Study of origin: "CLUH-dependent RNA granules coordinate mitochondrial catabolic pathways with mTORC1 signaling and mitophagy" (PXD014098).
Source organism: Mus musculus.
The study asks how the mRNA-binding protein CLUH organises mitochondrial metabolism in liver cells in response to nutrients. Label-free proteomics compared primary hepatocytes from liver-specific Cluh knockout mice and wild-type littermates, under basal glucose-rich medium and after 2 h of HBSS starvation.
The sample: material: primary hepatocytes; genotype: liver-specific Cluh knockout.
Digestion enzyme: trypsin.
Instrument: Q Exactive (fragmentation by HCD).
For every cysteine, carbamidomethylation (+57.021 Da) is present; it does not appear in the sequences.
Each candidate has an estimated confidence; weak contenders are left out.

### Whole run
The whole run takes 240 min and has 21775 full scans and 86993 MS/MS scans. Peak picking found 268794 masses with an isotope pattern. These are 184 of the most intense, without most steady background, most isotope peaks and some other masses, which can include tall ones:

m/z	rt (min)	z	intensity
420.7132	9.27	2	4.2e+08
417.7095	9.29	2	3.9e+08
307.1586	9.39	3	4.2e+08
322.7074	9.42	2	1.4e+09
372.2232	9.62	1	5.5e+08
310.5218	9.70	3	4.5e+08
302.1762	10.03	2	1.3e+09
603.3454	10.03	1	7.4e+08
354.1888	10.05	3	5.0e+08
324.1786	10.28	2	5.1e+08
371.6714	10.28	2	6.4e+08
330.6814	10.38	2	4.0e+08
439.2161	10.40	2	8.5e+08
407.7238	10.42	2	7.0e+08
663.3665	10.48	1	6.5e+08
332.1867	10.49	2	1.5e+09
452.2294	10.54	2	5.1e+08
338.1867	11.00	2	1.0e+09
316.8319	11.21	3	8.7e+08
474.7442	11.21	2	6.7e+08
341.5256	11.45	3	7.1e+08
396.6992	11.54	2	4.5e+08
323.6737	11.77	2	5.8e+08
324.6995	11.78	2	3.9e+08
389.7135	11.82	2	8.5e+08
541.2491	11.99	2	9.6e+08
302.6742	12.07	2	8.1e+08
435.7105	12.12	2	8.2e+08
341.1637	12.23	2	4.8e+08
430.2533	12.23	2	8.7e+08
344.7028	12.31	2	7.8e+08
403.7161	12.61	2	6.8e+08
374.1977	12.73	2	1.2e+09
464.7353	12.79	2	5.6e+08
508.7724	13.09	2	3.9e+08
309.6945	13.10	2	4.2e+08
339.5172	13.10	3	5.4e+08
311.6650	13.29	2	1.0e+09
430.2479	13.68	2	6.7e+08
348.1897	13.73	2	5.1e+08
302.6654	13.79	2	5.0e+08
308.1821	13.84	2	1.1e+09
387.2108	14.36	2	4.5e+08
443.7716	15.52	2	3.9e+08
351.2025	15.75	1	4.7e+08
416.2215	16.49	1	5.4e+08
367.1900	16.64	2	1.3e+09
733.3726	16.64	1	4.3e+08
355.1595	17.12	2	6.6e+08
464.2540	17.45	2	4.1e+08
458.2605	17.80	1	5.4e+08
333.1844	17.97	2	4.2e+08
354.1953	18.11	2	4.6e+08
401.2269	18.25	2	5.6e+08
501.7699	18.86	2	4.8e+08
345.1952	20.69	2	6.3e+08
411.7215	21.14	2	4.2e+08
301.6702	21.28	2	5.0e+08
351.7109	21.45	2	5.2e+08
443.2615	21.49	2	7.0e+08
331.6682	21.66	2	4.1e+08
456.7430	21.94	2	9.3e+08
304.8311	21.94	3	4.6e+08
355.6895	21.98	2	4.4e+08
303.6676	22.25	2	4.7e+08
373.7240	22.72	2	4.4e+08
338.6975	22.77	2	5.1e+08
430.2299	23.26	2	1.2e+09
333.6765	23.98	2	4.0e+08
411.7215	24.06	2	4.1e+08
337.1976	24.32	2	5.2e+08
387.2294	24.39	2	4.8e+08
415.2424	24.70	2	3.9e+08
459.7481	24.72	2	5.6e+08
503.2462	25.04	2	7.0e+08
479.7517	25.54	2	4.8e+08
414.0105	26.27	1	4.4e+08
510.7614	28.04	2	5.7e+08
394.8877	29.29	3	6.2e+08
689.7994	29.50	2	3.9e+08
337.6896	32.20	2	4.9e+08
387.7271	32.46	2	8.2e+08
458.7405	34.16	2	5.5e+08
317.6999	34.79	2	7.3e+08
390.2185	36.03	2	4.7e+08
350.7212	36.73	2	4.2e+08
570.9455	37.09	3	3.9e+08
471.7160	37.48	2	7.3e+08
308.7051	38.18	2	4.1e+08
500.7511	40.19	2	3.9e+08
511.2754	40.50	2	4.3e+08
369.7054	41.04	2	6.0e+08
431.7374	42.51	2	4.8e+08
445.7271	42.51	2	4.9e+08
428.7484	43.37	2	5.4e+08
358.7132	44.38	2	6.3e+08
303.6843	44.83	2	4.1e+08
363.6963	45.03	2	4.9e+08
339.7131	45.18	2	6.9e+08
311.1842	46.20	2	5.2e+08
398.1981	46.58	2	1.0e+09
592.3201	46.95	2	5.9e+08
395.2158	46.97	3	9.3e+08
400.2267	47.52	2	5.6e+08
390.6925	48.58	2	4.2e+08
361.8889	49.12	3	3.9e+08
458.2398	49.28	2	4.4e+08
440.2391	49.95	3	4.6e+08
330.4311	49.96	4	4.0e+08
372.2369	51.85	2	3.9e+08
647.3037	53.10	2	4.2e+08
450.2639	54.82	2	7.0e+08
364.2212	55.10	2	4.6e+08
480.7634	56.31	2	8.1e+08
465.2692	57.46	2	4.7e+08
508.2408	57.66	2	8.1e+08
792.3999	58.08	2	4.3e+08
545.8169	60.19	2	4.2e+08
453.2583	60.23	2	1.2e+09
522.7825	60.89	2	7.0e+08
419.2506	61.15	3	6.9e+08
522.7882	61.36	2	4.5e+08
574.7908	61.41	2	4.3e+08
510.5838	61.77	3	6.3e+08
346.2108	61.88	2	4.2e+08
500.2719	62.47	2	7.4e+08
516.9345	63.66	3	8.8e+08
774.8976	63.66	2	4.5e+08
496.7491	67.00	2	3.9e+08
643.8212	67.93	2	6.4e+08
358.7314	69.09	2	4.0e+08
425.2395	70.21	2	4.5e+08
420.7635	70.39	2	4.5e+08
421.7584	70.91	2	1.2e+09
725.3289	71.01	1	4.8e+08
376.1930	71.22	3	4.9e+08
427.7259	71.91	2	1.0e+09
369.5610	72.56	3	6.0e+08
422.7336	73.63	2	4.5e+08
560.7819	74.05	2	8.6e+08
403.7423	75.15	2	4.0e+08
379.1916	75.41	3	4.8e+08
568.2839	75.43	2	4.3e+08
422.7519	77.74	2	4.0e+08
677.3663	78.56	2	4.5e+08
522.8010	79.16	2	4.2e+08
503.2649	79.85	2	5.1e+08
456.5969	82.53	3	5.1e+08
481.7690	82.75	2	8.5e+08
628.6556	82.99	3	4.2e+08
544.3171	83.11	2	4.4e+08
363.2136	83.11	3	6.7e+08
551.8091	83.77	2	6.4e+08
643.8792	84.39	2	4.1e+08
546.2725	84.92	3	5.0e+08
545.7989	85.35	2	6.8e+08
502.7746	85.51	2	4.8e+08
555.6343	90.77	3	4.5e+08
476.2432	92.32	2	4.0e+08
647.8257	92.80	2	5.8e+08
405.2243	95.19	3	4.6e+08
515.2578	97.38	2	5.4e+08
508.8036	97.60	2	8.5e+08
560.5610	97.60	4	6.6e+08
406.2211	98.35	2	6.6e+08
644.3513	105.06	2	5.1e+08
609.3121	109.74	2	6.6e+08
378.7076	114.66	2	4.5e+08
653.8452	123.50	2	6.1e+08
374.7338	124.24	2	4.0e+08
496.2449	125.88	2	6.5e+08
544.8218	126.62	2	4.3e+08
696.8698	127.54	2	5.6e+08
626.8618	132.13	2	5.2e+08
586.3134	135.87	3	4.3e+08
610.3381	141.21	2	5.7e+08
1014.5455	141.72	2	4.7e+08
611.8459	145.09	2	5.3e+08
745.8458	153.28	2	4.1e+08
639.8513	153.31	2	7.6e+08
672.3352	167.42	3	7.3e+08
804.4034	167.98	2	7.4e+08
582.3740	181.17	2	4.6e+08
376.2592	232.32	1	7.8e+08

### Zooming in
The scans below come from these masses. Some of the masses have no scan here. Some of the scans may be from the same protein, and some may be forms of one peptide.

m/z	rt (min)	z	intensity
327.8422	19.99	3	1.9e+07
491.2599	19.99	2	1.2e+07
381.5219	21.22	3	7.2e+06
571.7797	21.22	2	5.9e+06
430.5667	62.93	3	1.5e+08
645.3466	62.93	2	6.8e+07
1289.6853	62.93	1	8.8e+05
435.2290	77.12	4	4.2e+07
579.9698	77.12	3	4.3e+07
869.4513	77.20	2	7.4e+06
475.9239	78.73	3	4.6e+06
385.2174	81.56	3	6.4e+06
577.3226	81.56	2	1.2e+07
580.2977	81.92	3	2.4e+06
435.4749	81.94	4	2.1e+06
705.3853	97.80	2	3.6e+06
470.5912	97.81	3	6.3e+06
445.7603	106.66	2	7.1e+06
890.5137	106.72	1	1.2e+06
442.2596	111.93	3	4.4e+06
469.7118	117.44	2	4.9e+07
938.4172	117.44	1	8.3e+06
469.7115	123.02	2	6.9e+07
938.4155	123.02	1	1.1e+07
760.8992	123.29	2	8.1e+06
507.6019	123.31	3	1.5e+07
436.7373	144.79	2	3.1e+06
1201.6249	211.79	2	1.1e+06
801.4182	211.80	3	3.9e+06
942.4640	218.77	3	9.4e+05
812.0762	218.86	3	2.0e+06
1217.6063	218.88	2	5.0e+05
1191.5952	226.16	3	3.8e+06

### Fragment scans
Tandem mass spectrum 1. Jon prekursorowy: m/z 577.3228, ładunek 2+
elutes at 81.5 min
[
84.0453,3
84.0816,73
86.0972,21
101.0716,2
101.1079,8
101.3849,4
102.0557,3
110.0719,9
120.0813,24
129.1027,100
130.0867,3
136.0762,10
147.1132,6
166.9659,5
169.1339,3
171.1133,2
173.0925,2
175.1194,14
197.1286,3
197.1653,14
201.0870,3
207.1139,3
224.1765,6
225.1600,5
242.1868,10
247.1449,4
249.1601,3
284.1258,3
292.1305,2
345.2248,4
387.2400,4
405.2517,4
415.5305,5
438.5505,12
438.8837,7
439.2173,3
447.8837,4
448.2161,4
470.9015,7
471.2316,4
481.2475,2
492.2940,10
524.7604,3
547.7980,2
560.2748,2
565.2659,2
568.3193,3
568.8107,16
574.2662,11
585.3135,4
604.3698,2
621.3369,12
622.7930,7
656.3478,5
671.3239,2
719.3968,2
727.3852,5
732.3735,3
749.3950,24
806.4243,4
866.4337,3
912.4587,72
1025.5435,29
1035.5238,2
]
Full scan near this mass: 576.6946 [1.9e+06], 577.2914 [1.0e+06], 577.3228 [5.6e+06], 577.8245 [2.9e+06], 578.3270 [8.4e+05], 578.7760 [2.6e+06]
Best candidate: KLYQEFGIR (99%)
Peak labels: 84.0453 [Imm-E-H2O], 84.0816 [Imm-K-NH3], 86.0972 [Imm-L/I], 101.0716 [Imm-Q], 101.1079 [a1], 102.0557 [Imm-E], 120.0813 [Imm-F], 136.0762 [Imm-Y], 171.1133 [int(GI)], 175.1194 [y1], 224.1765 [b2-H2O], 225.1600 [b2-NH3], 242.1868 [b2], 292.1305 [int(YQ)], 345.2248 [y3], 387.2400 [b3-H2O], 405.2517 [b3], 448.2161 [y7-NH3++], 492.2940 [y4], 568.3193 [precursor-H2O++], 568.8107 [precursor-NH3++], 621.3369 [y5], 732.3735 [y6-NH3], 749.3950 [y6], 912.4587 [y7], 1025.5435 [y8]

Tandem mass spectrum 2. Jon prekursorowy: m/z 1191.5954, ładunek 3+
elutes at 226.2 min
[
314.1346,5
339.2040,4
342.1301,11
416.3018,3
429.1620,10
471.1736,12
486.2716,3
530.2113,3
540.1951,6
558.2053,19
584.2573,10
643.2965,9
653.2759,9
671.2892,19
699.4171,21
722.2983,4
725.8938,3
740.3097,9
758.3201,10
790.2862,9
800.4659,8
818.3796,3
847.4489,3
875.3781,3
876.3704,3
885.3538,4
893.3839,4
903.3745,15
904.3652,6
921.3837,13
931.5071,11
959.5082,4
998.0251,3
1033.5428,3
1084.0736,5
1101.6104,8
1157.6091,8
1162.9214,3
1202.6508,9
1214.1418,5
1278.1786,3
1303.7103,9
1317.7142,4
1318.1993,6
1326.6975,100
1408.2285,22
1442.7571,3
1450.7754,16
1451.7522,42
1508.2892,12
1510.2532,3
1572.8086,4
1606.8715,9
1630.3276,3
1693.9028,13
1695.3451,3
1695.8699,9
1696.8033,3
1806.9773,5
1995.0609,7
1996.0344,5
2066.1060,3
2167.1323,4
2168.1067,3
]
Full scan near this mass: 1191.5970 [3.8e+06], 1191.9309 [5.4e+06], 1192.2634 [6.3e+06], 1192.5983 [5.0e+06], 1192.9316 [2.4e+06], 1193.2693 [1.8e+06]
Best candidate: SPEDELSYPQLFTAGMLSGVFTTGIMTPGERIK (99%)
Peak labels: 314.1346 [b3], 339.2040 [int(PQL)], 342.1301 [int(PED)], 416.3018 [y3], 429.1620 [b4], 471.1736 [int(PEDE)], 486.2716 [int(PQLF)], 530.2113 [a5], 540.1951 [b5-H2O], 558.2053 [b5], 584.2573 [int(PEDEL)], 643.2965 [a6], 653.2759 [b6-H2O], 671.2892 [b6], 699.4171 [y6], 725.8938 [y13++], 740.3097 [b7-H2O], 758.3201 [b7], 800.4659 [y7], 847.4489 [y16++], 903.3745 [b8-H2O], 921.3837 [b8], 931.5071 [y8], 998.0251 [y19++], 1033.5428 [y20++], 1084.0736 [y21++], 1101.6104 [y10], 1157.6091 [y22++], 1202.6508 [y11], 1214.1418 [y23++], 1278.1786 [y24++], 1303.7103 [y12], 1317.7142 [y25-H2O++], 1318.1993 [y25-NH3++], 1326.6975 [y25++], 1408.2285 [y26++], 1442.7571 [y27-H2O++], 1450.7754 [y13], 1451.7522 [y27++], 1508.2892 [y28++], 1572.8086 [y29++], 1606.8715 [y15], 1630.3276 [y30++], 1693.9028 [y16], 1806.9773 [y17], 1995.0609 [y19], 2066.1060 [y20], 2167.1323 [y21]

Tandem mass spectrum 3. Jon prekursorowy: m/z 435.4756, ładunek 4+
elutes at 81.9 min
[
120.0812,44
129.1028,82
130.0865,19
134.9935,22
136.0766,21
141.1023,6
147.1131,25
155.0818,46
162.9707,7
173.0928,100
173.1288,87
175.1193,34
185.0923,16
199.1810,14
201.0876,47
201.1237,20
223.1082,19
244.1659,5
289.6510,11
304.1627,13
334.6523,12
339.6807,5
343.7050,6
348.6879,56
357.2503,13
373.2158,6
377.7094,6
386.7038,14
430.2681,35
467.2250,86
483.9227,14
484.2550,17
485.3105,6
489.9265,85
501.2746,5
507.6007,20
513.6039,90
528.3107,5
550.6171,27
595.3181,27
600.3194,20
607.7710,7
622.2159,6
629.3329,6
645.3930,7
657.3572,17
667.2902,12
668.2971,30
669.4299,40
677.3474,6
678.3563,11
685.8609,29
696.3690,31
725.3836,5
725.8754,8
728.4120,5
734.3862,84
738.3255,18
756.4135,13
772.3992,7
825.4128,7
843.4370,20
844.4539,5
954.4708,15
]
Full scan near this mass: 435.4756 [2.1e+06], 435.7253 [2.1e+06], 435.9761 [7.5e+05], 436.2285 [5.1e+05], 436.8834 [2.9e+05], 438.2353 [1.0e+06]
Best candidate: AEAPLRQ[+0.9840]FETKYER (95%)
Peak labels: 120.0812 [Imm-F], 136.0766 [Imm-Y], 173.0928 [a2], 175.1193 [y1], 201.0876 [b2], 289.6510 [y4-NH3++], 304.1627 [y2], 339.6807 [y5-H2O++], 348.6879 [y5++], 467.2250 [y3], 489.9265 [y11+++], 513.6039 [y12+++], 595.3181 [y4], 677.3474 [y10-NH3++], 678.3563 [y5-H2O], 685.8609 [y10++], 696.3690 [y5], 725.3836 [y11-H2O++], 725.8754 [y11-NH3++], 734.3862 [y11++], 772.3992 [int(PLRQ[+0.9840]FE)], 825.4128 [y6], 954.4708 [y7-H2O]

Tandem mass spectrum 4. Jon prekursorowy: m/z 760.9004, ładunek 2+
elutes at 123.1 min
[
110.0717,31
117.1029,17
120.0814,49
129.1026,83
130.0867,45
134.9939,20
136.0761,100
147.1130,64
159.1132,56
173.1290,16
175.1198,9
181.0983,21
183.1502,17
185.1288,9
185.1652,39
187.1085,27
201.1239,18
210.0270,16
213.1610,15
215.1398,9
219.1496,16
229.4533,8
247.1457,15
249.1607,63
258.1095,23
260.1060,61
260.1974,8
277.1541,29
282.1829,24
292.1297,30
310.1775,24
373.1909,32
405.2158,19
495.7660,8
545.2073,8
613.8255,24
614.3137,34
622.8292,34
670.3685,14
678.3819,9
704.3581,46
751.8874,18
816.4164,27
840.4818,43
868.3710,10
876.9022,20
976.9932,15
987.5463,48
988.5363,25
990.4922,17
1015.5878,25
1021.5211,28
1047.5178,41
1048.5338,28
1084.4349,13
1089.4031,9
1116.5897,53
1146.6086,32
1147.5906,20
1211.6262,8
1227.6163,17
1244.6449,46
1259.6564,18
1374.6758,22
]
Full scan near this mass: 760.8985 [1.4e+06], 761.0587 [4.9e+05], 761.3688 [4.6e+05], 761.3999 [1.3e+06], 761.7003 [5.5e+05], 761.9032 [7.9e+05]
Best candidate: LYQEFGIRGFYK (99%)
Peak labels: 120.0814 [Imm-F], 129.1026 [y1-H2O], 130.0867 [y1-NH3], 136.0761 [Imm-Y], 147.1130 [y1], 249.1607 [a2], 258.1095 [int(QE)], 277.1541 [b2], 292.1297 [int(YQ)], 310.1775 [y2], 405.2158 [b3], 613.8255 [y10-H2O++], 614.3137 [y10-NH3++], 622.8292 [y10++], 670.3685 [y5], 704.3581 [y11++], 751.8874 [precursor-H2O++], 840.4818 [y7], 987.5463 [y8], 1047.5178 [b9-NH3], 1116.5897 [y9], 1211.6262 [b10], 1227.6163 [y10-NH3], 1244.6449 [y10], 1374.6758 [b11]

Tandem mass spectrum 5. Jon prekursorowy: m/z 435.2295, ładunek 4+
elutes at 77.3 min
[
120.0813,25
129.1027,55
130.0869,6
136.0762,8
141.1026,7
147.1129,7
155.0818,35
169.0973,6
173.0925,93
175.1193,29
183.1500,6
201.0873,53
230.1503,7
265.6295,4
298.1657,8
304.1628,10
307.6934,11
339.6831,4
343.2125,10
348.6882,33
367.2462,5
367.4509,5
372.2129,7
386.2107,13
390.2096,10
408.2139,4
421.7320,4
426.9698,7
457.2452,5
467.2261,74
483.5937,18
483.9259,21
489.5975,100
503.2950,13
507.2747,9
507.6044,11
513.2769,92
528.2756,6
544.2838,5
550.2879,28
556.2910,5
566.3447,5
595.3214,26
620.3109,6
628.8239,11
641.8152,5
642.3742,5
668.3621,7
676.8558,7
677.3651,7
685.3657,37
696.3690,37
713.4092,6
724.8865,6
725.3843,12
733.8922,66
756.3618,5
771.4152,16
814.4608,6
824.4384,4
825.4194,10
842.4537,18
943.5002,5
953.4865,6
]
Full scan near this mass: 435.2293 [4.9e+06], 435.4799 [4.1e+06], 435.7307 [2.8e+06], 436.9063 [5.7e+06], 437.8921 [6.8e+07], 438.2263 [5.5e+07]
Compared with scan 3, the neutral mass is about 0.98 Da lighter. The peaks in common include that scan's b2, y1, y2, y3, y4, y5, y5++ and y6. Shifted by that mass, divided by the ion's charge: that scan's y10++ to 685.3657, y11++ to 733.8922, y11+++ to 489.5975, y12+++ to 513.2769.
Best candidate: AEAPLRQFETKYER (99%)
Peak labels: 120.0813 [Imm-F], 136.0762 [Imm-Y], 141.1026 [int(AP-CO)], 169.0973 [int(AP)], 173.0925 [a2], 175.1193 [y1], 201.0873 [b2], 230.1503 [int(TK)], 298.1657 [y4++], 304.1628 [y2], 339.6831 [y5-H2O++], 348.6882 [y5++], 367.2462 [int(PLR)], 367.4509 [y11++++], 457.2452 [b8++], 467.2261 [y3], 489.5975 [y11+++], 513.2769 [y12+++], 556.2910 [y13+++], 595.3214 [y4], 620.3109 [y9-NH3++], 628.8239 [y9++], 642.3742 [int(PLRQF)], 676.8558 [y10-NH3++], 685.3657 [y10++], 696.3690 [y5], 724.8865 [y11-H2O++], 725.3843 [y11-NH3++], 733.8922 [y11++], 771.4152 [int(PLRQFE)], 825.4194 [y6]

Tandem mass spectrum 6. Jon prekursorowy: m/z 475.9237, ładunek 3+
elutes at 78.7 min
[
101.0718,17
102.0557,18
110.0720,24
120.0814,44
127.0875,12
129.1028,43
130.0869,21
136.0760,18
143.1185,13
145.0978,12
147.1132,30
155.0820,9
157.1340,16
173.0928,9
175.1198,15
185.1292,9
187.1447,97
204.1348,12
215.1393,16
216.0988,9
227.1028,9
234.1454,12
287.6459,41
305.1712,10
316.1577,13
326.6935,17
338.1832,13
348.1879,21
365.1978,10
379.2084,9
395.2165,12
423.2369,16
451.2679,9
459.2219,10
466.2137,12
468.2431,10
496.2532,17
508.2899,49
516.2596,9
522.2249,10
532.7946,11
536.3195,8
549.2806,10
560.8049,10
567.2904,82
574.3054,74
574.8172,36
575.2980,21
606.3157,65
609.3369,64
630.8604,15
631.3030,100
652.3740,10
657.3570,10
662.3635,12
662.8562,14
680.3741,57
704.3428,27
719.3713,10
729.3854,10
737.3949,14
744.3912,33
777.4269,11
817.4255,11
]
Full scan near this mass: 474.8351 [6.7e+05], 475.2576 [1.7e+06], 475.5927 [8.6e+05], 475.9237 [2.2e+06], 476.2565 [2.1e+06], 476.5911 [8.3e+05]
Best candidate: TLM[+15.9949]REGITGLYR (99%)
Peak labels: 102.0557 [Imm-E], 136.0760 [Imm-Y], 175.1198 [y1], 187.1447 [a2], 215.1393 [b2], 305.1712 [y5++], 338.1832 [y2], 451.2679 [y3], 508.2899 [y4], 532.7946 [y9++], 606.3157 [y10++], 609.3369 [y5], 630.8604 [y11-CH4SO++], 662.8562 [y11++], 704.3428 [b6], 817.4255 [b7]

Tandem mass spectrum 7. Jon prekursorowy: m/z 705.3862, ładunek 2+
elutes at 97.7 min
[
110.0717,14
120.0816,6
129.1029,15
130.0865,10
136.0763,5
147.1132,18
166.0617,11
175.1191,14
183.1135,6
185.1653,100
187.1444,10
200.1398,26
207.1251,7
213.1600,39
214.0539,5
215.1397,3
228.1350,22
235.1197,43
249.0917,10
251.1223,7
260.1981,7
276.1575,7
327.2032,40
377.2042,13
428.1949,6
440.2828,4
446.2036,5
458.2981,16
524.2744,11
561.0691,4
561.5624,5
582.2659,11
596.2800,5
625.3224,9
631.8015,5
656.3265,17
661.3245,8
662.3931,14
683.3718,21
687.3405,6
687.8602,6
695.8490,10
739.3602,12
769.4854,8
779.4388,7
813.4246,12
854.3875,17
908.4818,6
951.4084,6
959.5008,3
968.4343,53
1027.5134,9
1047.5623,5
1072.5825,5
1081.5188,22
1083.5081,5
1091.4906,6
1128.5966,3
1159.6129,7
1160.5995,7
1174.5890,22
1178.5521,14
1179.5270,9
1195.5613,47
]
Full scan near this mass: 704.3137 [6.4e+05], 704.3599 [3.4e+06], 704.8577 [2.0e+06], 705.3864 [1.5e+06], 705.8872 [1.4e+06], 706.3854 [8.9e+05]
Best candidate: TLMREGITGLYR (90%)
Peak labels: 136.0763 [Imm-Y], 175.1191 [y1], 187.1444 [a2], 215.1397 [b2], 524.2744 [y9-NH3++], 779.4388 [y7], 908.4818 [y8], 959.5008 [b9], 1047.5623 [y9-NH3], 1072.5825 [b10]
Probable second peptide in the scan: VINLNDNTFTEK (2+, m/z 704.36): 147.1132 [y1], 213.1600 [b2], 276.1575 [y2], 327.2032 [b3], 377.2042 [y3], 625.3224 [y5], 739.3602 [y6], 854.3875 [y7], 968.4343 [y8], 1081.5188 [y9], 1195.5613 [y10]

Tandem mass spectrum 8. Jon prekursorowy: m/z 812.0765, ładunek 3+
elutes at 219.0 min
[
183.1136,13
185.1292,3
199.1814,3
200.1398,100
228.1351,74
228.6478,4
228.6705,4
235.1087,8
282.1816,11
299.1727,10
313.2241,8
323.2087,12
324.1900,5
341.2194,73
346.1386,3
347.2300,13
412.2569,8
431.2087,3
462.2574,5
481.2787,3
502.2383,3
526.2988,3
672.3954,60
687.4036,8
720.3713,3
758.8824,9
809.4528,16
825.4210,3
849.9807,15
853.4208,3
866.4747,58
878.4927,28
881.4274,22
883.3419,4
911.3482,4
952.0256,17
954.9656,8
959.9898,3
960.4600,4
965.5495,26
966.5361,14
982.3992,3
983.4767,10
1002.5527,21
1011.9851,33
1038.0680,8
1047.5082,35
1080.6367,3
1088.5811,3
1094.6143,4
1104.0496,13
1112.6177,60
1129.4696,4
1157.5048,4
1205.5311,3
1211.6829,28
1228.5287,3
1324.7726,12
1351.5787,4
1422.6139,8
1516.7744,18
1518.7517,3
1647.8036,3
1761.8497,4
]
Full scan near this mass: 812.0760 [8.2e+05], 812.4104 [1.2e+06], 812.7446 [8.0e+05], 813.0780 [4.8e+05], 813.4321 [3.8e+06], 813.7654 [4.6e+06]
Best candidate: NLLAGGFGGM[+31.9898]CLVFVGHPLDTVK (85%)
Peak labels: 185.1292 [int(LA)], 200.1398 [a2], 228.1351 [b2], 299.1727 [int(LAGG)], 313.2241 [a3], 323.2087 [b3-H2O], 324.1900 [b3-NH3], 341.2194 [b3], 347.2300 [y3], 412.2569 [b4], 462.2574 [y4], 526.2988 [b6], 672.3954 [y6], 809.4528 [y7], 866.4747 [y8], 881.4274 [y16++], 954.9656 [y17++], 965.5495 [y9], 983.4767 [y18++], 1011.9851 [y19++], 1047.5082 [y20++], 1094.6143 [y10-H2O], 1104.0496 [y21++], 1112.6177 [y10], 1205.5311 [b12-H2O], 1211.6829 [y11], 1324.7726 [y12], 1647.8036 [y14], 1761.8497 [y16]

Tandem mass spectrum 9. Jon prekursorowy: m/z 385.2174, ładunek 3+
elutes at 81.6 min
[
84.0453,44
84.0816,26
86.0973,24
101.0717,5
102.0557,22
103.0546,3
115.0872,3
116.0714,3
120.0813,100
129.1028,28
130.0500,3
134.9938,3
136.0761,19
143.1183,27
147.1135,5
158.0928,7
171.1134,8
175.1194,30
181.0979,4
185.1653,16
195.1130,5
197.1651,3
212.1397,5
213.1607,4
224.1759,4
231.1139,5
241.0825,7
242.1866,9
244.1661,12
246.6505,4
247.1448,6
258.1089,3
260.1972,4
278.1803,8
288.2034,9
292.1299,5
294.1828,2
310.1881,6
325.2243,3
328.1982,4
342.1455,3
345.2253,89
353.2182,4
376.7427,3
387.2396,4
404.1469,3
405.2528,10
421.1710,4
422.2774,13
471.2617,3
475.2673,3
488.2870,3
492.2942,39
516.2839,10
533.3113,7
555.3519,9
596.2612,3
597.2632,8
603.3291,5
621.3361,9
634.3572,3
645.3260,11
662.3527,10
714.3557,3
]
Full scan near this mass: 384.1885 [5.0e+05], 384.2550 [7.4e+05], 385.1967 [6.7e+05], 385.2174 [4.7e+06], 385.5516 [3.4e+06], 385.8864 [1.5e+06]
Same neutral mass as scan 1, in a different charge state and at about the same time. The peaks in common include scan 1's b2, b3, y1, y3, y4 and y5.
Best candidate: KLYQEFGIR (99%)
Peak labels: 84.0453 [Imm-E-H2O], 84.0816 [Imm-K-NH3], 86.0973 [Imm-L/I], 101.0717 [Imm-Q], 102.0557 [Imm-E], 120.0813 [Imm-F], 136.0761 [Imm-Y], 143.1183 [int(GI-CO)], 158.0928 [y1-NH3], 171.1134 [int(GI)], 175.1194 [y1], 224.1759 [b2-H2O], 242.1866 [b2], 246.6505 [y4++], 258.1089 [int(QE)], 288.2034 [y2], 292.1299 [int(YQ)], 328.1982 [y3-NH3], 345.2253 [y3], 387.2396 [b3-H2O], 405.2528 [b3], 421.1710 [int(YQE)], 475.2673 [y4-NH3], 492.2942 [y4], 516.2839 [b4-NH3], 533.3113 [b4], 603.3291 [y5-H2O], 621.3361 [y5], 634.3572 [a5], 645.3260 [b5-NH3], 662.3527 [b5]

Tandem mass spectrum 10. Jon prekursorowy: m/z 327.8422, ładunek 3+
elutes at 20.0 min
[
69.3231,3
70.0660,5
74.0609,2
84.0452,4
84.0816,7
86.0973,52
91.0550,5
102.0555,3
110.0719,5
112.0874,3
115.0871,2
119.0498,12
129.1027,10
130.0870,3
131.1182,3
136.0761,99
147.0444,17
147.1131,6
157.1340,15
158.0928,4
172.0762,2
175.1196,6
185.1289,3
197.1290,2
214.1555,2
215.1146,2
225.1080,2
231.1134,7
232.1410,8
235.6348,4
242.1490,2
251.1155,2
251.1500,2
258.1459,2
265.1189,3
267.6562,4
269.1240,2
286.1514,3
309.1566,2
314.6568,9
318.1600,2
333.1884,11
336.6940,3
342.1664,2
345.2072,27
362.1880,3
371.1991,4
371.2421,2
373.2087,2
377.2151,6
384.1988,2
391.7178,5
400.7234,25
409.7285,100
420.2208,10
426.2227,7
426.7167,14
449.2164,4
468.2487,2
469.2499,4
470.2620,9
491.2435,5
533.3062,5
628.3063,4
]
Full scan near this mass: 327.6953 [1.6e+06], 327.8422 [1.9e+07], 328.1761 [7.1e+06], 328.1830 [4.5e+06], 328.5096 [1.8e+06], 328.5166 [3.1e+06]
Best candidate: YERLSTGR (99%)
Peak labels: 74.0609 [Imm-T], 84.0452 [Imm-E-H2O], 86.0973 [Imm-L/I], 102.0555 [Imm-E], 112.0874 [Imm-R-NH3], 136.0761 [Imm-Y], 158.0928 [y1-NH3], 175.1196 [y1], 215.1146 [y2-NH3], 232.1410 [y2], 265.1189 [a2], 286.1514 [int(ER)], 333.1884 [y3], 336.6940 [y6-NH3++], 345.2072 [y6++], 400.7234 [y7-H2O++], 409.7285 [y7++], 420.2208 [y4], 449.2164 [b3], 533.3062 [y5]

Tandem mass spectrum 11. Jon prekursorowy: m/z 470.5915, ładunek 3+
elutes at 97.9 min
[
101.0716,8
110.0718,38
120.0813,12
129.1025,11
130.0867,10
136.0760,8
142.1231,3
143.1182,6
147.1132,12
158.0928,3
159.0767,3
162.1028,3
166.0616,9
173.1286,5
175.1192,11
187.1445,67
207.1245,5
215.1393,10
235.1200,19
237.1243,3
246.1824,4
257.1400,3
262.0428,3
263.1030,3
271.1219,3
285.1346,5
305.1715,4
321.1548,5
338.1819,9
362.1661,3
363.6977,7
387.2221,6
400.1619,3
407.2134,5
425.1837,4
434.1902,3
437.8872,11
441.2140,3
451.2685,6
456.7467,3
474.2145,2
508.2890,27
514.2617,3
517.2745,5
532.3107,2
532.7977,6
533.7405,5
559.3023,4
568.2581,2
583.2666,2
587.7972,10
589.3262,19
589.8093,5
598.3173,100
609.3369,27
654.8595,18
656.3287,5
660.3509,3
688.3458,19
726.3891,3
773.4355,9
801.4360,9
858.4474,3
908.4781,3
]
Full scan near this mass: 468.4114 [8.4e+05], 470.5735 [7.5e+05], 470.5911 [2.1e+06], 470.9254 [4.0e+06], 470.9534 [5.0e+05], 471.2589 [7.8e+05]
The same neutral mass as scan 7, at another charge and at about the same time. The peaks in common include scan 7's b2, y1 and y8.
Best candidate: TLMREGITGLYR (99%)
Peak labels: 136.0760 [Imm-Y], 158.0928 [y1-NH3], 159.0767 [int(TG)], 175.1192 [y1], 187.1445 [a2], 215.1393 [b2], 305.1715 [y5++], 321.1548 [y2-NH3], 338.1819 [y2], 451.2685 [y3], 474.2145 [int(MREG)], 508.2890 [y4], 532.7977 [y9++], 589.8093 [y10-NH3++], 598.3173 [y10++], 609.3369 [y5], 654.8595 [y11++], 660.3509 [a6], 688.3458 [b6], 773.4355 [a7], 801.4360 [b7], 908.4781 [y8]

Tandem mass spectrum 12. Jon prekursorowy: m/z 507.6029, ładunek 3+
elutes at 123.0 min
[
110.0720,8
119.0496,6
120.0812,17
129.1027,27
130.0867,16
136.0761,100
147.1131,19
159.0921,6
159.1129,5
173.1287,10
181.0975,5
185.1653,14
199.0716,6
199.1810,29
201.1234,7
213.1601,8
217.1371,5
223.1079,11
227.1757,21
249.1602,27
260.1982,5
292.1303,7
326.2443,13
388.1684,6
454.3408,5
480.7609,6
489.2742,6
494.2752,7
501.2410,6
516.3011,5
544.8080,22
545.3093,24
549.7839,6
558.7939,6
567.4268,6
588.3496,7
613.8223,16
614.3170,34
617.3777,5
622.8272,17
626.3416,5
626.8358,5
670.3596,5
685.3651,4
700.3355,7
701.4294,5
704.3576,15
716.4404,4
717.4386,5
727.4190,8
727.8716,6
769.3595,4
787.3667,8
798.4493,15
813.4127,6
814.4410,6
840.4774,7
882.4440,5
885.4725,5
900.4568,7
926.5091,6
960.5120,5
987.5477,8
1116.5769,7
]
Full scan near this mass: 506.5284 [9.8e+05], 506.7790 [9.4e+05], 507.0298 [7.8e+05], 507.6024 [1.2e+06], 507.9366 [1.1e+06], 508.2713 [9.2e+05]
Same neutral mass as scan 4, at another charge and at about the same time. Recurring here: scan 4's y1, y5, y7, y8, y9, y10++ and y11++.
Best candidate: LYQEFGIRGFYK (99%)
Peak labels: 120.0812 [Imm-F], 129.1027 [y1-H2O], 130.0867 [y1-NH3], 136.0761 [Imm-Y], 147.1131 [y1], 249.1602 [a2], 292.1303 [int(YQ)], 494.2752 [y8++], 549.7839 [y9-H2O++], 558.7939 [y9++], 613.8223 [y10-H2O++], 614.3170 [y10-NH3++], 622.8272 [y10++], 670.3596 [y5], 704.3576 [y11++], 840.4774 [y7], 987.5477 [y8], 1116.5769 [y9]

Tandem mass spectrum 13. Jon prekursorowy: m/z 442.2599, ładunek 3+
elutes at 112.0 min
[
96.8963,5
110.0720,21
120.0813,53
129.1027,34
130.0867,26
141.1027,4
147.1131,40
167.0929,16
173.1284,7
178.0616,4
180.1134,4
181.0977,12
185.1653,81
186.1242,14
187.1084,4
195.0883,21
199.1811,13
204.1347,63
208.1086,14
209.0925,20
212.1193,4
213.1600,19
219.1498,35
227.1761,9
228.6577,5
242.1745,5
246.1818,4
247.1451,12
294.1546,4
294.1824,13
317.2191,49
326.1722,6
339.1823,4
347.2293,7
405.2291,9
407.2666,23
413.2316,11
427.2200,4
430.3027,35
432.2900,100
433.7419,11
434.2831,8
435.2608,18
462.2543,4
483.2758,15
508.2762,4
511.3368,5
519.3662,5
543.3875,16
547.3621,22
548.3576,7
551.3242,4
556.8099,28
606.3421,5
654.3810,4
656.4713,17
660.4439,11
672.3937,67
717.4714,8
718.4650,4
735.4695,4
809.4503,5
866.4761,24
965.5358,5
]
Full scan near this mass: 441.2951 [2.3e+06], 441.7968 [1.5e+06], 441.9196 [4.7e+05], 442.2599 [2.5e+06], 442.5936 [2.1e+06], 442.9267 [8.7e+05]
Compared with scan 8, this peptide measures about 1109.45 Da lighter. The peaks in common include that scan's y3, y4, y6, y7, y8 and y9.
Best candidate: LVFVGHPLDTVK (99%)
Peak labels: 110.0720 [Imm-H], 120.0813 [Imm-F], 129.1027 [y1-H2O], 130.0867 [y1-NH3], 147.1131 [y1], 185.1653 [a2], 213.1600 [b2], 246.1818 [y2], 294.1546 [int(VGH)], 326.1722 [int(PLD)], 347.2293 [y3], 405.2291 [y7++], 427.2200 [int(PLDT)], 433.7419 [y8++], 462.2543 [y4], 483.2758 [y9++], 556.8099 [y10++], 606.3421 [y11++], 654.3810 [y6-H2O], 672.3937 [y6], 809.4503 [y7], 866.4761 [y8], 965.5358 [y9]

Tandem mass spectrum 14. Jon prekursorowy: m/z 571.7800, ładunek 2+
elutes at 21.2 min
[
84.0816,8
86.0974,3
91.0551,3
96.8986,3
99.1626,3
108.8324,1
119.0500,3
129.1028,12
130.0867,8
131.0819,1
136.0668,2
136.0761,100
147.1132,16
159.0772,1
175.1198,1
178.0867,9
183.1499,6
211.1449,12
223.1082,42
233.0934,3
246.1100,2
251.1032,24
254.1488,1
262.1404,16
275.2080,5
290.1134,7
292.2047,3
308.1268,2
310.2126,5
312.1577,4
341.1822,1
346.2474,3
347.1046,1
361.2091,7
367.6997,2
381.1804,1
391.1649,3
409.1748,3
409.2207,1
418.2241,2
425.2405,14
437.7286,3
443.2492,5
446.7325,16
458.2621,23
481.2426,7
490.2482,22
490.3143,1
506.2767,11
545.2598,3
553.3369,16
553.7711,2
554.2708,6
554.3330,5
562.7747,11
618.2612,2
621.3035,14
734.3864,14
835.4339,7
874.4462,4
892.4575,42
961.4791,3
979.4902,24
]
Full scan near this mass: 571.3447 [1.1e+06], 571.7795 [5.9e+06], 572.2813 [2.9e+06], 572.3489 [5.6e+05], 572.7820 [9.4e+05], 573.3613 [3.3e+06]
Best candidate: YSGTLDCAKK (99%)
Peak labels: 84.0816 [Imm-K-NH3], 86.0974 [Imm-L/I], 129.1028 [y1-H2O], 130.0867 [y1-NH3], 131.0819 [int(GT-CO)], 136.0761 [Imm-Y], 147.1132 [y1], 159.0772 [int(GT)], 223.1082 [a2], 233.0934 [b2-H2O], 246.1100 [int(SGT)], 251.1032 [b2], 275.2080 [y2], 290.1134 [b3-H2O], 308.1268 [b3], 346.2474 [y3], 347.1046 [int(DCA)], 367.6997 [y6++], 381.1804 [a4], 391.1649 [b4-H2O], 409.1748 [b4], 409.2207 [y7-H2O++], 418.2241 [y7++], 437.7286 [y8-H2O++], 446.7325 [y8++], 481.2426 [y9-H2O++], 490.2482 [y9++], 506.2767 [y4], 562.7747 [precursor-H2O++], 621.3035 [y5], 734.3864 [y6], 835.4339 [y7], 874.4462 [y8-H2O], 892.4575 [y8], 961.4791 [y9-H2O], 979.4902 [y9]

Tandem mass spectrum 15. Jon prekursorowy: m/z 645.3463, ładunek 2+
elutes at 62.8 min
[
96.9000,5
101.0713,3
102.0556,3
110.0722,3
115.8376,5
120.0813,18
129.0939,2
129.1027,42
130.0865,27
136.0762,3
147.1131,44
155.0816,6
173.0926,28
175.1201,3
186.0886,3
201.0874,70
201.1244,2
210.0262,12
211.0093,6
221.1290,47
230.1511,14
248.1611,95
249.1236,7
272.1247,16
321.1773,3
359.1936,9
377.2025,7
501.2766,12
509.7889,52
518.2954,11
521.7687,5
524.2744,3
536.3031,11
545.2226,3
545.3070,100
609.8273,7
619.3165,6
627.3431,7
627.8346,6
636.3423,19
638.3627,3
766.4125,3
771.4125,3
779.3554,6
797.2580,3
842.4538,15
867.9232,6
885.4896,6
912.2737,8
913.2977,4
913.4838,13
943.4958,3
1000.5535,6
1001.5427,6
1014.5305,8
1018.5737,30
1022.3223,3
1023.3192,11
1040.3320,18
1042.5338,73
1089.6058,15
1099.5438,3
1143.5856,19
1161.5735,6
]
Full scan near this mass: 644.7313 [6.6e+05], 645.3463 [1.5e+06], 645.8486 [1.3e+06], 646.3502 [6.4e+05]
Against scan 5, this peptide measures about 448.21 Da lighter. Shared peaks include that scan's b2. Shifted by that mass, divided by the ion's charge: that scan's y4 to 147.1131 (y1 here), y5 to 248.1611 (y2 here), y6 to 377.2025 (y3 here), y11++ to 509.7889 (y8++ here).
Best candidate: AEAPLRQFETK (99%)
Peak labels: 101.0713 [Imm-Q], 102.0556 [Imm-E], 120.0813 [Imm-F], 129.1027 [y1-H2O], 130.0865 [y1-NH3], 147.1131 [y1], 173.0926 [a2], 201.0874 [b2], 230.1511 [y2-H2O], 248.1611 [y2], 272.1247 [b3], 359.1936 [y3-H2O], 377.2025 [y3], 501.2766 [y8-NH3++], 509.7889 [y8++], 521.7687 [b9++], 524.2744 [y4], 536.3031 [y9-H2O++], 545.3070 [y9++], 609.8273 [y10++], 636.3423 [precursor-H2O++], 638.3627 [b6], 771.4125 [int(PLRQFE)], 885.4896 [a8], 913.4838 [b8], 1000.5535 [y8-H2O], 1001.5427 [y8-NH3], 1018.5737 [y8], 1042.5338 [b9], 1089.6058 [y9], 1143.5856 [b10]

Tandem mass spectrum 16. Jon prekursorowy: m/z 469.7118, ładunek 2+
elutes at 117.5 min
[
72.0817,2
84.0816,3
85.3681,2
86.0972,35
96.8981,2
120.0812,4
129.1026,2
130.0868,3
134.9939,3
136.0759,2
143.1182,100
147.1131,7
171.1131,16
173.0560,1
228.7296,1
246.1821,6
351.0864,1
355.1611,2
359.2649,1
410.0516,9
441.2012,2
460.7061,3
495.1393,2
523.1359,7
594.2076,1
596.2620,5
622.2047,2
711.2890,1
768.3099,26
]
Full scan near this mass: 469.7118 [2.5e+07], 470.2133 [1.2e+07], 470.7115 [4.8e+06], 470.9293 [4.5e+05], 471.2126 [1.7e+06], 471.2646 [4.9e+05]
Best candidate: GLM[+15.9949]ESEEK (90%)
Peak labels: 84.0816 [Imm-K-NH3], 86.0972 [Imm-L/I], 129.1026 [y1-H2O], 130.0868 [y1-NH3], 143.1182 [a2], 147.1131 [y1], 171.1131 [b2], 441.2012 [y7++], 460.7061 [precursor-H2O++], 768.3099 [y6]

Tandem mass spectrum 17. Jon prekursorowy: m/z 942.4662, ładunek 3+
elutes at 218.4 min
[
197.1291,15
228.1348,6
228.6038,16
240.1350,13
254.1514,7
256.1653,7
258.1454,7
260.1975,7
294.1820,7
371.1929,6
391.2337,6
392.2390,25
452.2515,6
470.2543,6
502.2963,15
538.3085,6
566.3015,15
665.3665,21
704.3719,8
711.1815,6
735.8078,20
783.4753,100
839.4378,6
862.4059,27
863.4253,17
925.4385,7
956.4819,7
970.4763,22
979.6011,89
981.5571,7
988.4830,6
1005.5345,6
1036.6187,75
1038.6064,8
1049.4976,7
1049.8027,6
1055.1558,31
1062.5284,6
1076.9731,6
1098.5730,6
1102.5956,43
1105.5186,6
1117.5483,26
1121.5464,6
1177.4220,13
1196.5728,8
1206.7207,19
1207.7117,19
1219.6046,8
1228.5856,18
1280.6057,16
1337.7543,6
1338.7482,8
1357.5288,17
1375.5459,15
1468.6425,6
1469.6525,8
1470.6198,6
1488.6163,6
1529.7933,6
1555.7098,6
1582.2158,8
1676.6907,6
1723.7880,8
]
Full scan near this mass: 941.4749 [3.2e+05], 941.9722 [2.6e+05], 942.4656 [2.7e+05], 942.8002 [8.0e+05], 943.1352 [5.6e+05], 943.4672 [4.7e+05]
Best candidate: GTVLTLM[+15.9949]RDVPASGMYFMTYEWLK (90%)
Peak labels: 240.1350 [b3-H2O], 258.1454 [b3], 260.1975 [y2], 839.4378 [y6], 862.4059 [y14++], 970.4763 [y7], 1102.5956 [b10], 1117.5483 [y8], 1280.6057 [y9], 1468.6425 [y11], 1469.6525 [y11 isotope], 1555.7098 [y12], 1723.7880 [y14]

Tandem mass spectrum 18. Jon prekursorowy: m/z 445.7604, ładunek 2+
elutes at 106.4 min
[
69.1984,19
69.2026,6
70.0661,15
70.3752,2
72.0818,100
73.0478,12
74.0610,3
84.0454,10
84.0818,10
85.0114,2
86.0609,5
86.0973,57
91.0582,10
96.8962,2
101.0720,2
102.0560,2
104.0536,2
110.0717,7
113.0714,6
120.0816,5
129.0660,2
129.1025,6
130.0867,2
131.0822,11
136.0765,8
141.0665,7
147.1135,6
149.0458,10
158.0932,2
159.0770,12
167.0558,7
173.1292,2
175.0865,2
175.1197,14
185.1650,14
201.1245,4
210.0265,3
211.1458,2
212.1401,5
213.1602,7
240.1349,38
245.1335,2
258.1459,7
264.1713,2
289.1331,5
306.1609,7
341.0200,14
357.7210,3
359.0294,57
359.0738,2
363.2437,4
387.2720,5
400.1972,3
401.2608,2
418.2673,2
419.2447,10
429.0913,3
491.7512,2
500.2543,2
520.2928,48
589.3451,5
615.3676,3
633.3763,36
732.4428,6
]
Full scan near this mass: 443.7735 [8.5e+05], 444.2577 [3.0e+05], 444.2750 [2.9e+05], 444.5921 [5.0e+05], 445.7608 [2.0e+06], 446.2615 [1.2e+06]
Best candidate: GTVLTLMR (99%)
Peak labels: 72.0818 [Imm-V], 74.0610 [Imm-T], 86.0973 [Imm-L/I], 104.0536 [Imm-M], 131.0822 [a2], 141.0665 [b2-H2O], 158.0932 [y1-NH3], 159.0770 [b2], 173.1292 [int(TV-CO)], 175.1197 [y1], 185.1650 [int(VL-CO)], 201.1245 [int(TV)], 213.1602 [int(VL)], 240.1349 [b3-H2O], 245.1335 [int(LM)], 258.1459 [b3], 289.1331 [y2-NH3], 306.1609 [y2], 357.7210 [y6-H2O++], 419.2447 [y3], 520.2928 [y4], 615.3676 [y5-H2O], 633.3763 [y5], 732.4428 [y6]

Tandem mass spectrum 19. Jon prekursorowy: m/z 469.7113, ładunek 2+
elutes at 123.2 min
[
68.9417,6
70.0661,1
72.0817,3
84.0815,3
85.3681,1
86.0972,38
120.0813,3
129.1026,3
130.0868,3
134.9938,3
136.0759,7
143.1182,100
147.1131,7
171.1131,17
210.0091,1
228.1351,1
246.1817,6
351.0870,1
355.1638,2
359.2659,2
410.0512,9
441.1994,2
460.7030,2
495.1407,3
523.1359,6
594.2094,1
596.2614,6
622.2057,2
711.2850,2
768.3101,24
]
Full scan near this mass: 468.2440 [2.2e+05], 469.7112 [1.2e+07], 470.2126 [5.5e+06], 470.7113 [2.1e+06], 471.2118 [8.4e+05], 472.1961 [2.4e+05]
Same precursor as scan 16, but 6 min later. Shared peaks include that scan's b2, y1, y6 and y7++.
Best candidate: GLM[+15.9949]ESEEK (90%)
Peak labels: 84.0815 [Imm-K-NH3], 86.0972 [Imm-L/I], 129.1026 [y1-H2O], 130.0868 [y1-NH3], 143.1182 [a2], 147.1131 [y1], 171.1131 [b2], 441.1994 [y7++], 460.7030 [precursor-H2O++], 768.3101 [y6]

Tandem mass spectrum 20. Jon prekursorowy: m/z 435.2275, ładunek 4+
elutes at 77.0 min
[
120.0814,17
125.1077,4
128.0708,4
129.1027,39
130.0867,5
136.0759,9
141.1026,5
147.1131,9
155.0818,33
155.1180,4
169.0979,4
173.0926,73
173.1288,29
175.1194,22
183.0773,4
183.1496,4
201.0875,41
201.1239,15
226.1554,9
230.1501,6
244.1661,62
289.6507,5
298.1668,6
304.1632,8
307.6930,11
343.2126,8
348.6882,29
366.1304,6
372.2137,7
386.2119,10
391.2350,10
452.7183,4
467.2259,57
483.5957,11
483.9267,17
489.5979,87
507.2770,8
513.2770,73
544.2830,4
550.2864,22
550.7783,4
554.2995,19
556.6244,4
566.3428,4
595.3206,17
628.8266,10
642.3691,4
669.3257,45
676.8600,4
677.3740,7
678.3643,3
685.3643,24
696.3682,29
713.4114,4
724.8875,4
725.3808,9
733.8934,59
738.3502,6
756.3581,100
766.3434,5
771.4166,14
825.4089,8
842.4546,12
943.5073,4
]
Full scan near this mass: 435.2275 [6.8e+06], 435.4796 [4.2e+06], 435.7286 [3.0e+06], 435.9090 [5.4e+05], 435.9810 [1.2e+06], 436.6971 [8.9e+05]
The same precursor as scan 5 and at about the same time. The peaks in common include that scan's y5, y5++, y6, y9++, y10++, y11++, y11+++ and y12+++.
Best candidate: AEAPLRQFETKYER (99%)
Peak labels: 120.0814 [Imm-F], 136.0759 [Imm-Y], 141.1026 [int(AP-CO)], 169.0979 [int(AP)], 173.0926 [a2], 175.1194 [y1], 183.0773 [b2-H2O], 201.0875 [b2], 230.1501 [int(TK)], 289.6507 [y4-NH3++], 298.1668 [y4++], 304.1632 [y2], 348.6882 [y5++], 467.2259 [y3], 489.5979 [y11+++], 513.2770 [y12+++], 550.7783 [y8++], 595.3206 [y4], 628.8266 [y9++], 642.3691 [int(PLRQF)], 676.8600 [y10-NH3++], 678.3643 [y5-H2O], 685.3643 [y10++], 696.3682 [y5], 724.8875 [y11-H2O++], 725.3808 [y11-NH3++], 733.8934 [y11++], 771.4166 [int(PLRQFE)], 825.4089 [y6]

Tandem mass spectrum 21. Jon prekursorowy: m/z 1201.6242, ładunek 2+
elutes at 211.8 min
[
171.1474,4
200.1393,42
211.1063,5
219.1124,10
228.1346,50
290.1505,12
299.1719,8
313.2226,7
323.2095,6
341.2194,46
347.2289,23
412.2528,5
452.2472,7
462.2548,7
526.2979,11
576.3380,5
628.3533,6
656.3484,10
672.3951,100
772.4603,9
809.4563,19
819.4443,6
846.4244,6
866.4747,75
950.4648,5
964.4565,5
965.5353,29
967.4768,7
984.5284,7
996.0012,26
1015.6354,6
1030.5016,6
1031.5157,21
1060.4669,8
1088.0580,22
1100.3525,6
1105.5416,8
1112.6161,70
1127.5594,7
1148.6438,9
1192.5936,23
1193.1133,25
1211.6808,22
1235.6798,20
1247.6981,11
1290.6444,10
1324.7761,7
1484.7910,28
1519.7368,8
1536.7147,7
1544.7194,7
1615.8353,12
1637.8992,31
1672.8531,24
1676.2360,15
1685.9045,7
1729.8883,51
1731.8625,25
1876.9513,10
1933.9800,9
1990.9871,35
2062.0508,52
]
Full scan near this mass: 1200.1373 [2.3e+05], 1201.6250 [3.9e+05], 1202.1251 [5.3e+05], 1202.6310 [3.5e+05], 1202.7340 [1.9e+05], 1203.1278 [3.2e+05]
Compared with scan 8, the neutral mass is about 31.97 Da lighter. Shared peaks include scan 8's y4, y6, y7, y8, y9, y10, y11 and y12. Moved by the same mass, divided by the ion's charge: scan 8's y14 to 1615.8353, y16 to 1729.8883, y18++ to 967.4768, y19++ to 996.0012, y20++ to 1031.5157.
Best candidate: NLLAGGFGGMCLVFVGHPLDTVK (99%)
Peak labels: 200.1393 [a2], 211.1063 [b2-NH3], 228.1346 [b2], 299.1719 [int(LAGG)], 313.2226 [a3], 323.2095 [b3-H2O], 341.2194 [b3], 347.2289 [y3], 412.2528 [b4], 452.2472 [b5-NH3], 462.2548 [y4], 526.2979 [b6], 656.3484 [b7-NH3], 672.3951 [y6], 809.4563 [y7], 866.4747 [y8], 965.5353 [y9], 967.4768 [y18++], 996.0012 [y19++], 1031.5157 [y20++], 1060.4669 [b11-H2O], 1088.0580 [y21++], 1112.6161 [y10], 1193.1133 [precursor-NH3++], 1211.6808 [y11], 1290.6444 [b13], 1324.7761 [y12], 1484.7910 [y13], 1519.7368 [b15-NH3], 1615.8353 [y14], 1672.8531 [y15], 1729.8883 [y16], 1876.9513 [y17], 1933.9800 [y18], 1990.9871 [y19], 2062.0508 [y20]

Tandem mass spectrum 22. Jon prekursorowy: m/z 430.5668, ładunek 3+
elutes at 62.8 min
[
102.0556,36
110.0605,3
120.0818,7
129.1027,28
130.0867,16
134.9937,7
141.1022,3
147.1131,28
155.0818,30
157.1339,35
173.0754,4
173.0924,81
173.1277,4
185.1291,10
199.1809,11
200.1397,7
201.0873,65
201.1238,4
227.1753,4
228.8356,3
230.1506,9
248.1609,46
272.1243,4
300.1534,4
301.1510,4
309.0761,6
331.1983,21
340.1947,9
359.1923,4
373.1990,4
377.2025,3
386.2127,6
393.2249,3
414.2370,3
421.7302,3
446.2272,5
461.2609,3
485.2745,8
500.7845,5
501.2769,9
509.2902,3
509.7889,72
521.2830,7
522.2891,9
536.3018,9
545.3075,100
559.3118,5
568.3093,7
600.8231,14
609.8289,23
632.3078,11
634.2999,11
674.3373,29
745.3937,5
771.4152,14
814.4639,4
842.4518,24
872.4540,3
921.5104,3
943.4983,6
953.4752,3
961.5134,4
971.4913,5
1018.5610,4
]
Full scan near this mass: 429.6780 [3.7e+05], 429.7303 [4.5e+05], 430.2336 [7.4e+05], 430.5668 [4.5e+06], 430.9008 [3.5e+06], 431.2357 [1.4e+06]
Same neutral mass as scan 15, in a different charge state and at about the same time. Recurring here: scan 15's b3, y1, y2, y3, y8, y8++, y9++ and y10++.
Best candidate: AEAPLRQFETK (99%)
Peak labels: 102.0556 [Imm-E], 120.0818 [Imm-F], 129.1027 [y1-H2O], 130.0867 [y1-NH3], 147.1131 [y1], 173.0924 [a2], 201.0873 [b2], 230.1506 [y2-H2O], 248.1609 [y2], 272.1243 [b3], 340.1947 [y8+++], 359.1923 [y3-H2O], 377.2025 [y3], 461.2609 [y7++], 500.7845 [y8-H2O++], 501.2769 [y8-NH3++], 509.7889 [y8++], 536.3018 [y9-H2O++], 545.3075 [y9++], 600.8231 [y10-H2O++], 609.8289 [y10++], 771.4152 [int(PLRQFE)], 921.5104 [y7], 1018.5610 [y8]
Probable second peptide in the scan: ALDLDPSK (2+, m/z 429.73): 185.1291 [b2], 300.1534 [b3], 331.1983 [y3], 446.2272 [y4], 559.3118 [y5], 674.3373 [y6]

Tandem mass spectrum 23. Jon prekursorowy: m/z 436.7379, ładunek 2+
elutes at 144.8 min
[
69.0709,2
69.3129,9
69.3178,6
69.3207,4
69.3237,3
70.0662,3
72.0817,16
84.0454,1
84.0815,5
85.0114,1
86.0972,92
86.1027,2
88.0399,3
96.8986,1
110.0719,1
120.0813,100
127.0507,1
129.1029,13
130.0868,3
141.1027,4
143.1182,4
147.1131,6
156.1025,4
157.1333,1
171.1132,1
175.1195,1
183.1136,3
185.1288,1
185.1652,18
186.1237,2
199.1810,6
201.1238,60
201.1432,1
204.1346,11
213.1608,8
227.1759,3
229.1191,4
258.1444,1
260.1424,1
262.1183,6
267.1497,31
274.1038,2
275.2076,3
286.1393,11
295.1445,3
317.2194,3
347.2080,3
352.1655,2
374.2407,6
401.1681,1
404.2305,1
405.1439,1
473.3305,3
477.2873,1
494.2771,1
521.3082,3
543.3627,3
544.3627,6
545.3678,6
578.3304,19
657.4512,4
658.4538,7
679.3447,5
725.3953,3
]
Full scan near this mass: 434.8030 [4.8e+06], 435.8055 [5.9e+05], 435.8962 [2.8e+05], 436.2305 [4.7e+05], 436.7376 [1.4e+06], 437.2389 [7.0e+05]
Best candidate: FFGFGLGK (98%)
Peak labels: 84.0815 [Imm-K-NH3], 86.0972 [Imm-L/I], 120.0813 [Imm-F], 129.1029 [y1-H2O], 130.0868 [y1-NH3], 143.1182 [int(GL-CO)], 147.1131 [y1], 171.1132 [int(GL)], 186.1237 [y2-H2O], 204.1346 [y2], 262.1183 [int(GFG)], 267.1497 [a2], 295.1445 [b2], 317.2194 [y3], 352.1655 [b3], 374.2407 [y4], 521.3082 [y5], 578.3304 [y6], 725.3953 [y7]

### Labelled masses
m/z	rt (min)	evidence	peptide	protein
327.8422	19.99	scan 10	YERLSTGR	Mttp
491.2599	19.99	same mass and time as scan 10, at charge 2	YERLSTGR	Mttp
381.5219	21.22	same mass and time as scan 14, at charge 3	YSGTLDCAKK	Slc25a20
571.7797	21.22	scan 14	YSGTLDCAKK	Slc25a20
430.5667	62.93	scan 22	AEAPLRQFETK	Mttp
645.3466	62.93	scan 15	AEAPLRQFETK	Mttp
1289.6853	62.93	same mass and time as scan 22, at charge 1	AEAPLRQFETK	Mttp
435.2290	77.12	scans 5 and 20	AEAPLRQFETKYER	Mttp
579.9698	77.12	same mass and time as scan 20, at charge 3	AEAPLRQFETKYER	Mttp
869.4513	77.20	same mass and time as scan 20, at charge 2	AEAPLRQFETKYER	Mttp
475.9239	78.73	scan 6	TLM[+15.9949]REGITGLYR	Slc25a20
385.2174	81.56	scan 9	KLYQEFGIR	Slc25a20
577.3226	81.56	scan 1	KLYQEFGIR	Slc25a20
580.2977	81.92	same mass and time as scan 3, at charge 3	AEAPLRQ[+0.9840]FETKYER	Mttp
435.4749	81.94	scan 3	AEAPLRQ[+0.9840]FETKYER	Mttp
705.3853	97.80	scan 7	TLMREGITGLYR	Slc25a20
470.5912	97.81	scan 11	TLMREGITGLYR	Slc25a20
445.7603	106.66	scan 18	GTVLTLMR	Slc25a20
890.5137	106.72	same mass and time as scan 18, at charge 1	GTVLTLMR	Slc25a20
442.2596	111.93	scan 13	LVFVGHPLDTVK	Slc25a20
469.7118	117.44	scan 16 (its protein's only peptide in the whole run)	GLM[+15.9949]ESEEK	Itpr3 (rests on one peptide)
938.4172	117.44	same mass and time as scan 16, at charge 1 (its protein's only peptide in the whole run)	GLM[+15.9949]ESEEK	Itpr3 (rests on one peptide)
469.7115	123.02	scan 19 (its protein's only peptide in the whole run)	GLM[+15.9949]ESEEK	Itpr3 (rests on one peptide)
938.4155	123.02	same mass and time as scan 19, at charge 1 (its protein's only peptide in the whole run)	GLM[+15.9949]ESEEK	Itpr3 (rests on one peptide)
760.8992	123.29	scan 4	LYQEFGIRGFYK	Slc25a20
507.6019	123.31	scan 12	LYQEFGIRGFYK	Slc25a20
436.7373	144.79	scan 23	FFGFGLGK	Slc25a20
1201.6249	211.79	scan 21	NLLAGGFGGMCLVFVGHPLDTVK	Slc25a20
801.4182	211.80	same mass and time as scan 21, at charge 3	NLLAGGFGGMCLVFVGHPLDTVK	Slc25a20
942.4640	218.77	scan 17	GTVLTLM[+15.9949]RDVPASGMYFMTYEWLK	Slc25a20
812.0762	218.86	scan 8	NLLAGGFGGM[+31.9898]CLVFVGHPLDTVK	Slc25a20
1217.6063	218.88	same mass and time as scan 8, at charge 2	NLLAGGFGGM[+31.9898]CLVFVGHPLDTVK	Slc25a20
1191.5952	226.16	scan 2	SPEDELSYPQLFTAGMLSGVFTTGIMTPGERIK	Slc25a20

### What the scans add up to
- Scans 1, 2, 4, 6, 7, 8, 9, 11, 12, 13, 14, 17, 18, 21 and 23: 10 peptides of Mitochondrial carnitine/acylcarnitine carrier protein (Slc25a20, Q9Z2Z6). These scans cover residues 13-35, 62-73, 90-97, 103-135 and 149-194 of its 301 residues.
- Scans 3, 5, 10, 15, 20 and 22: 3 peptides of Microsomal triglyceride transfer protein large subunit (Mttp, O08601). These scans cover residues 832-850 of its 894 residues.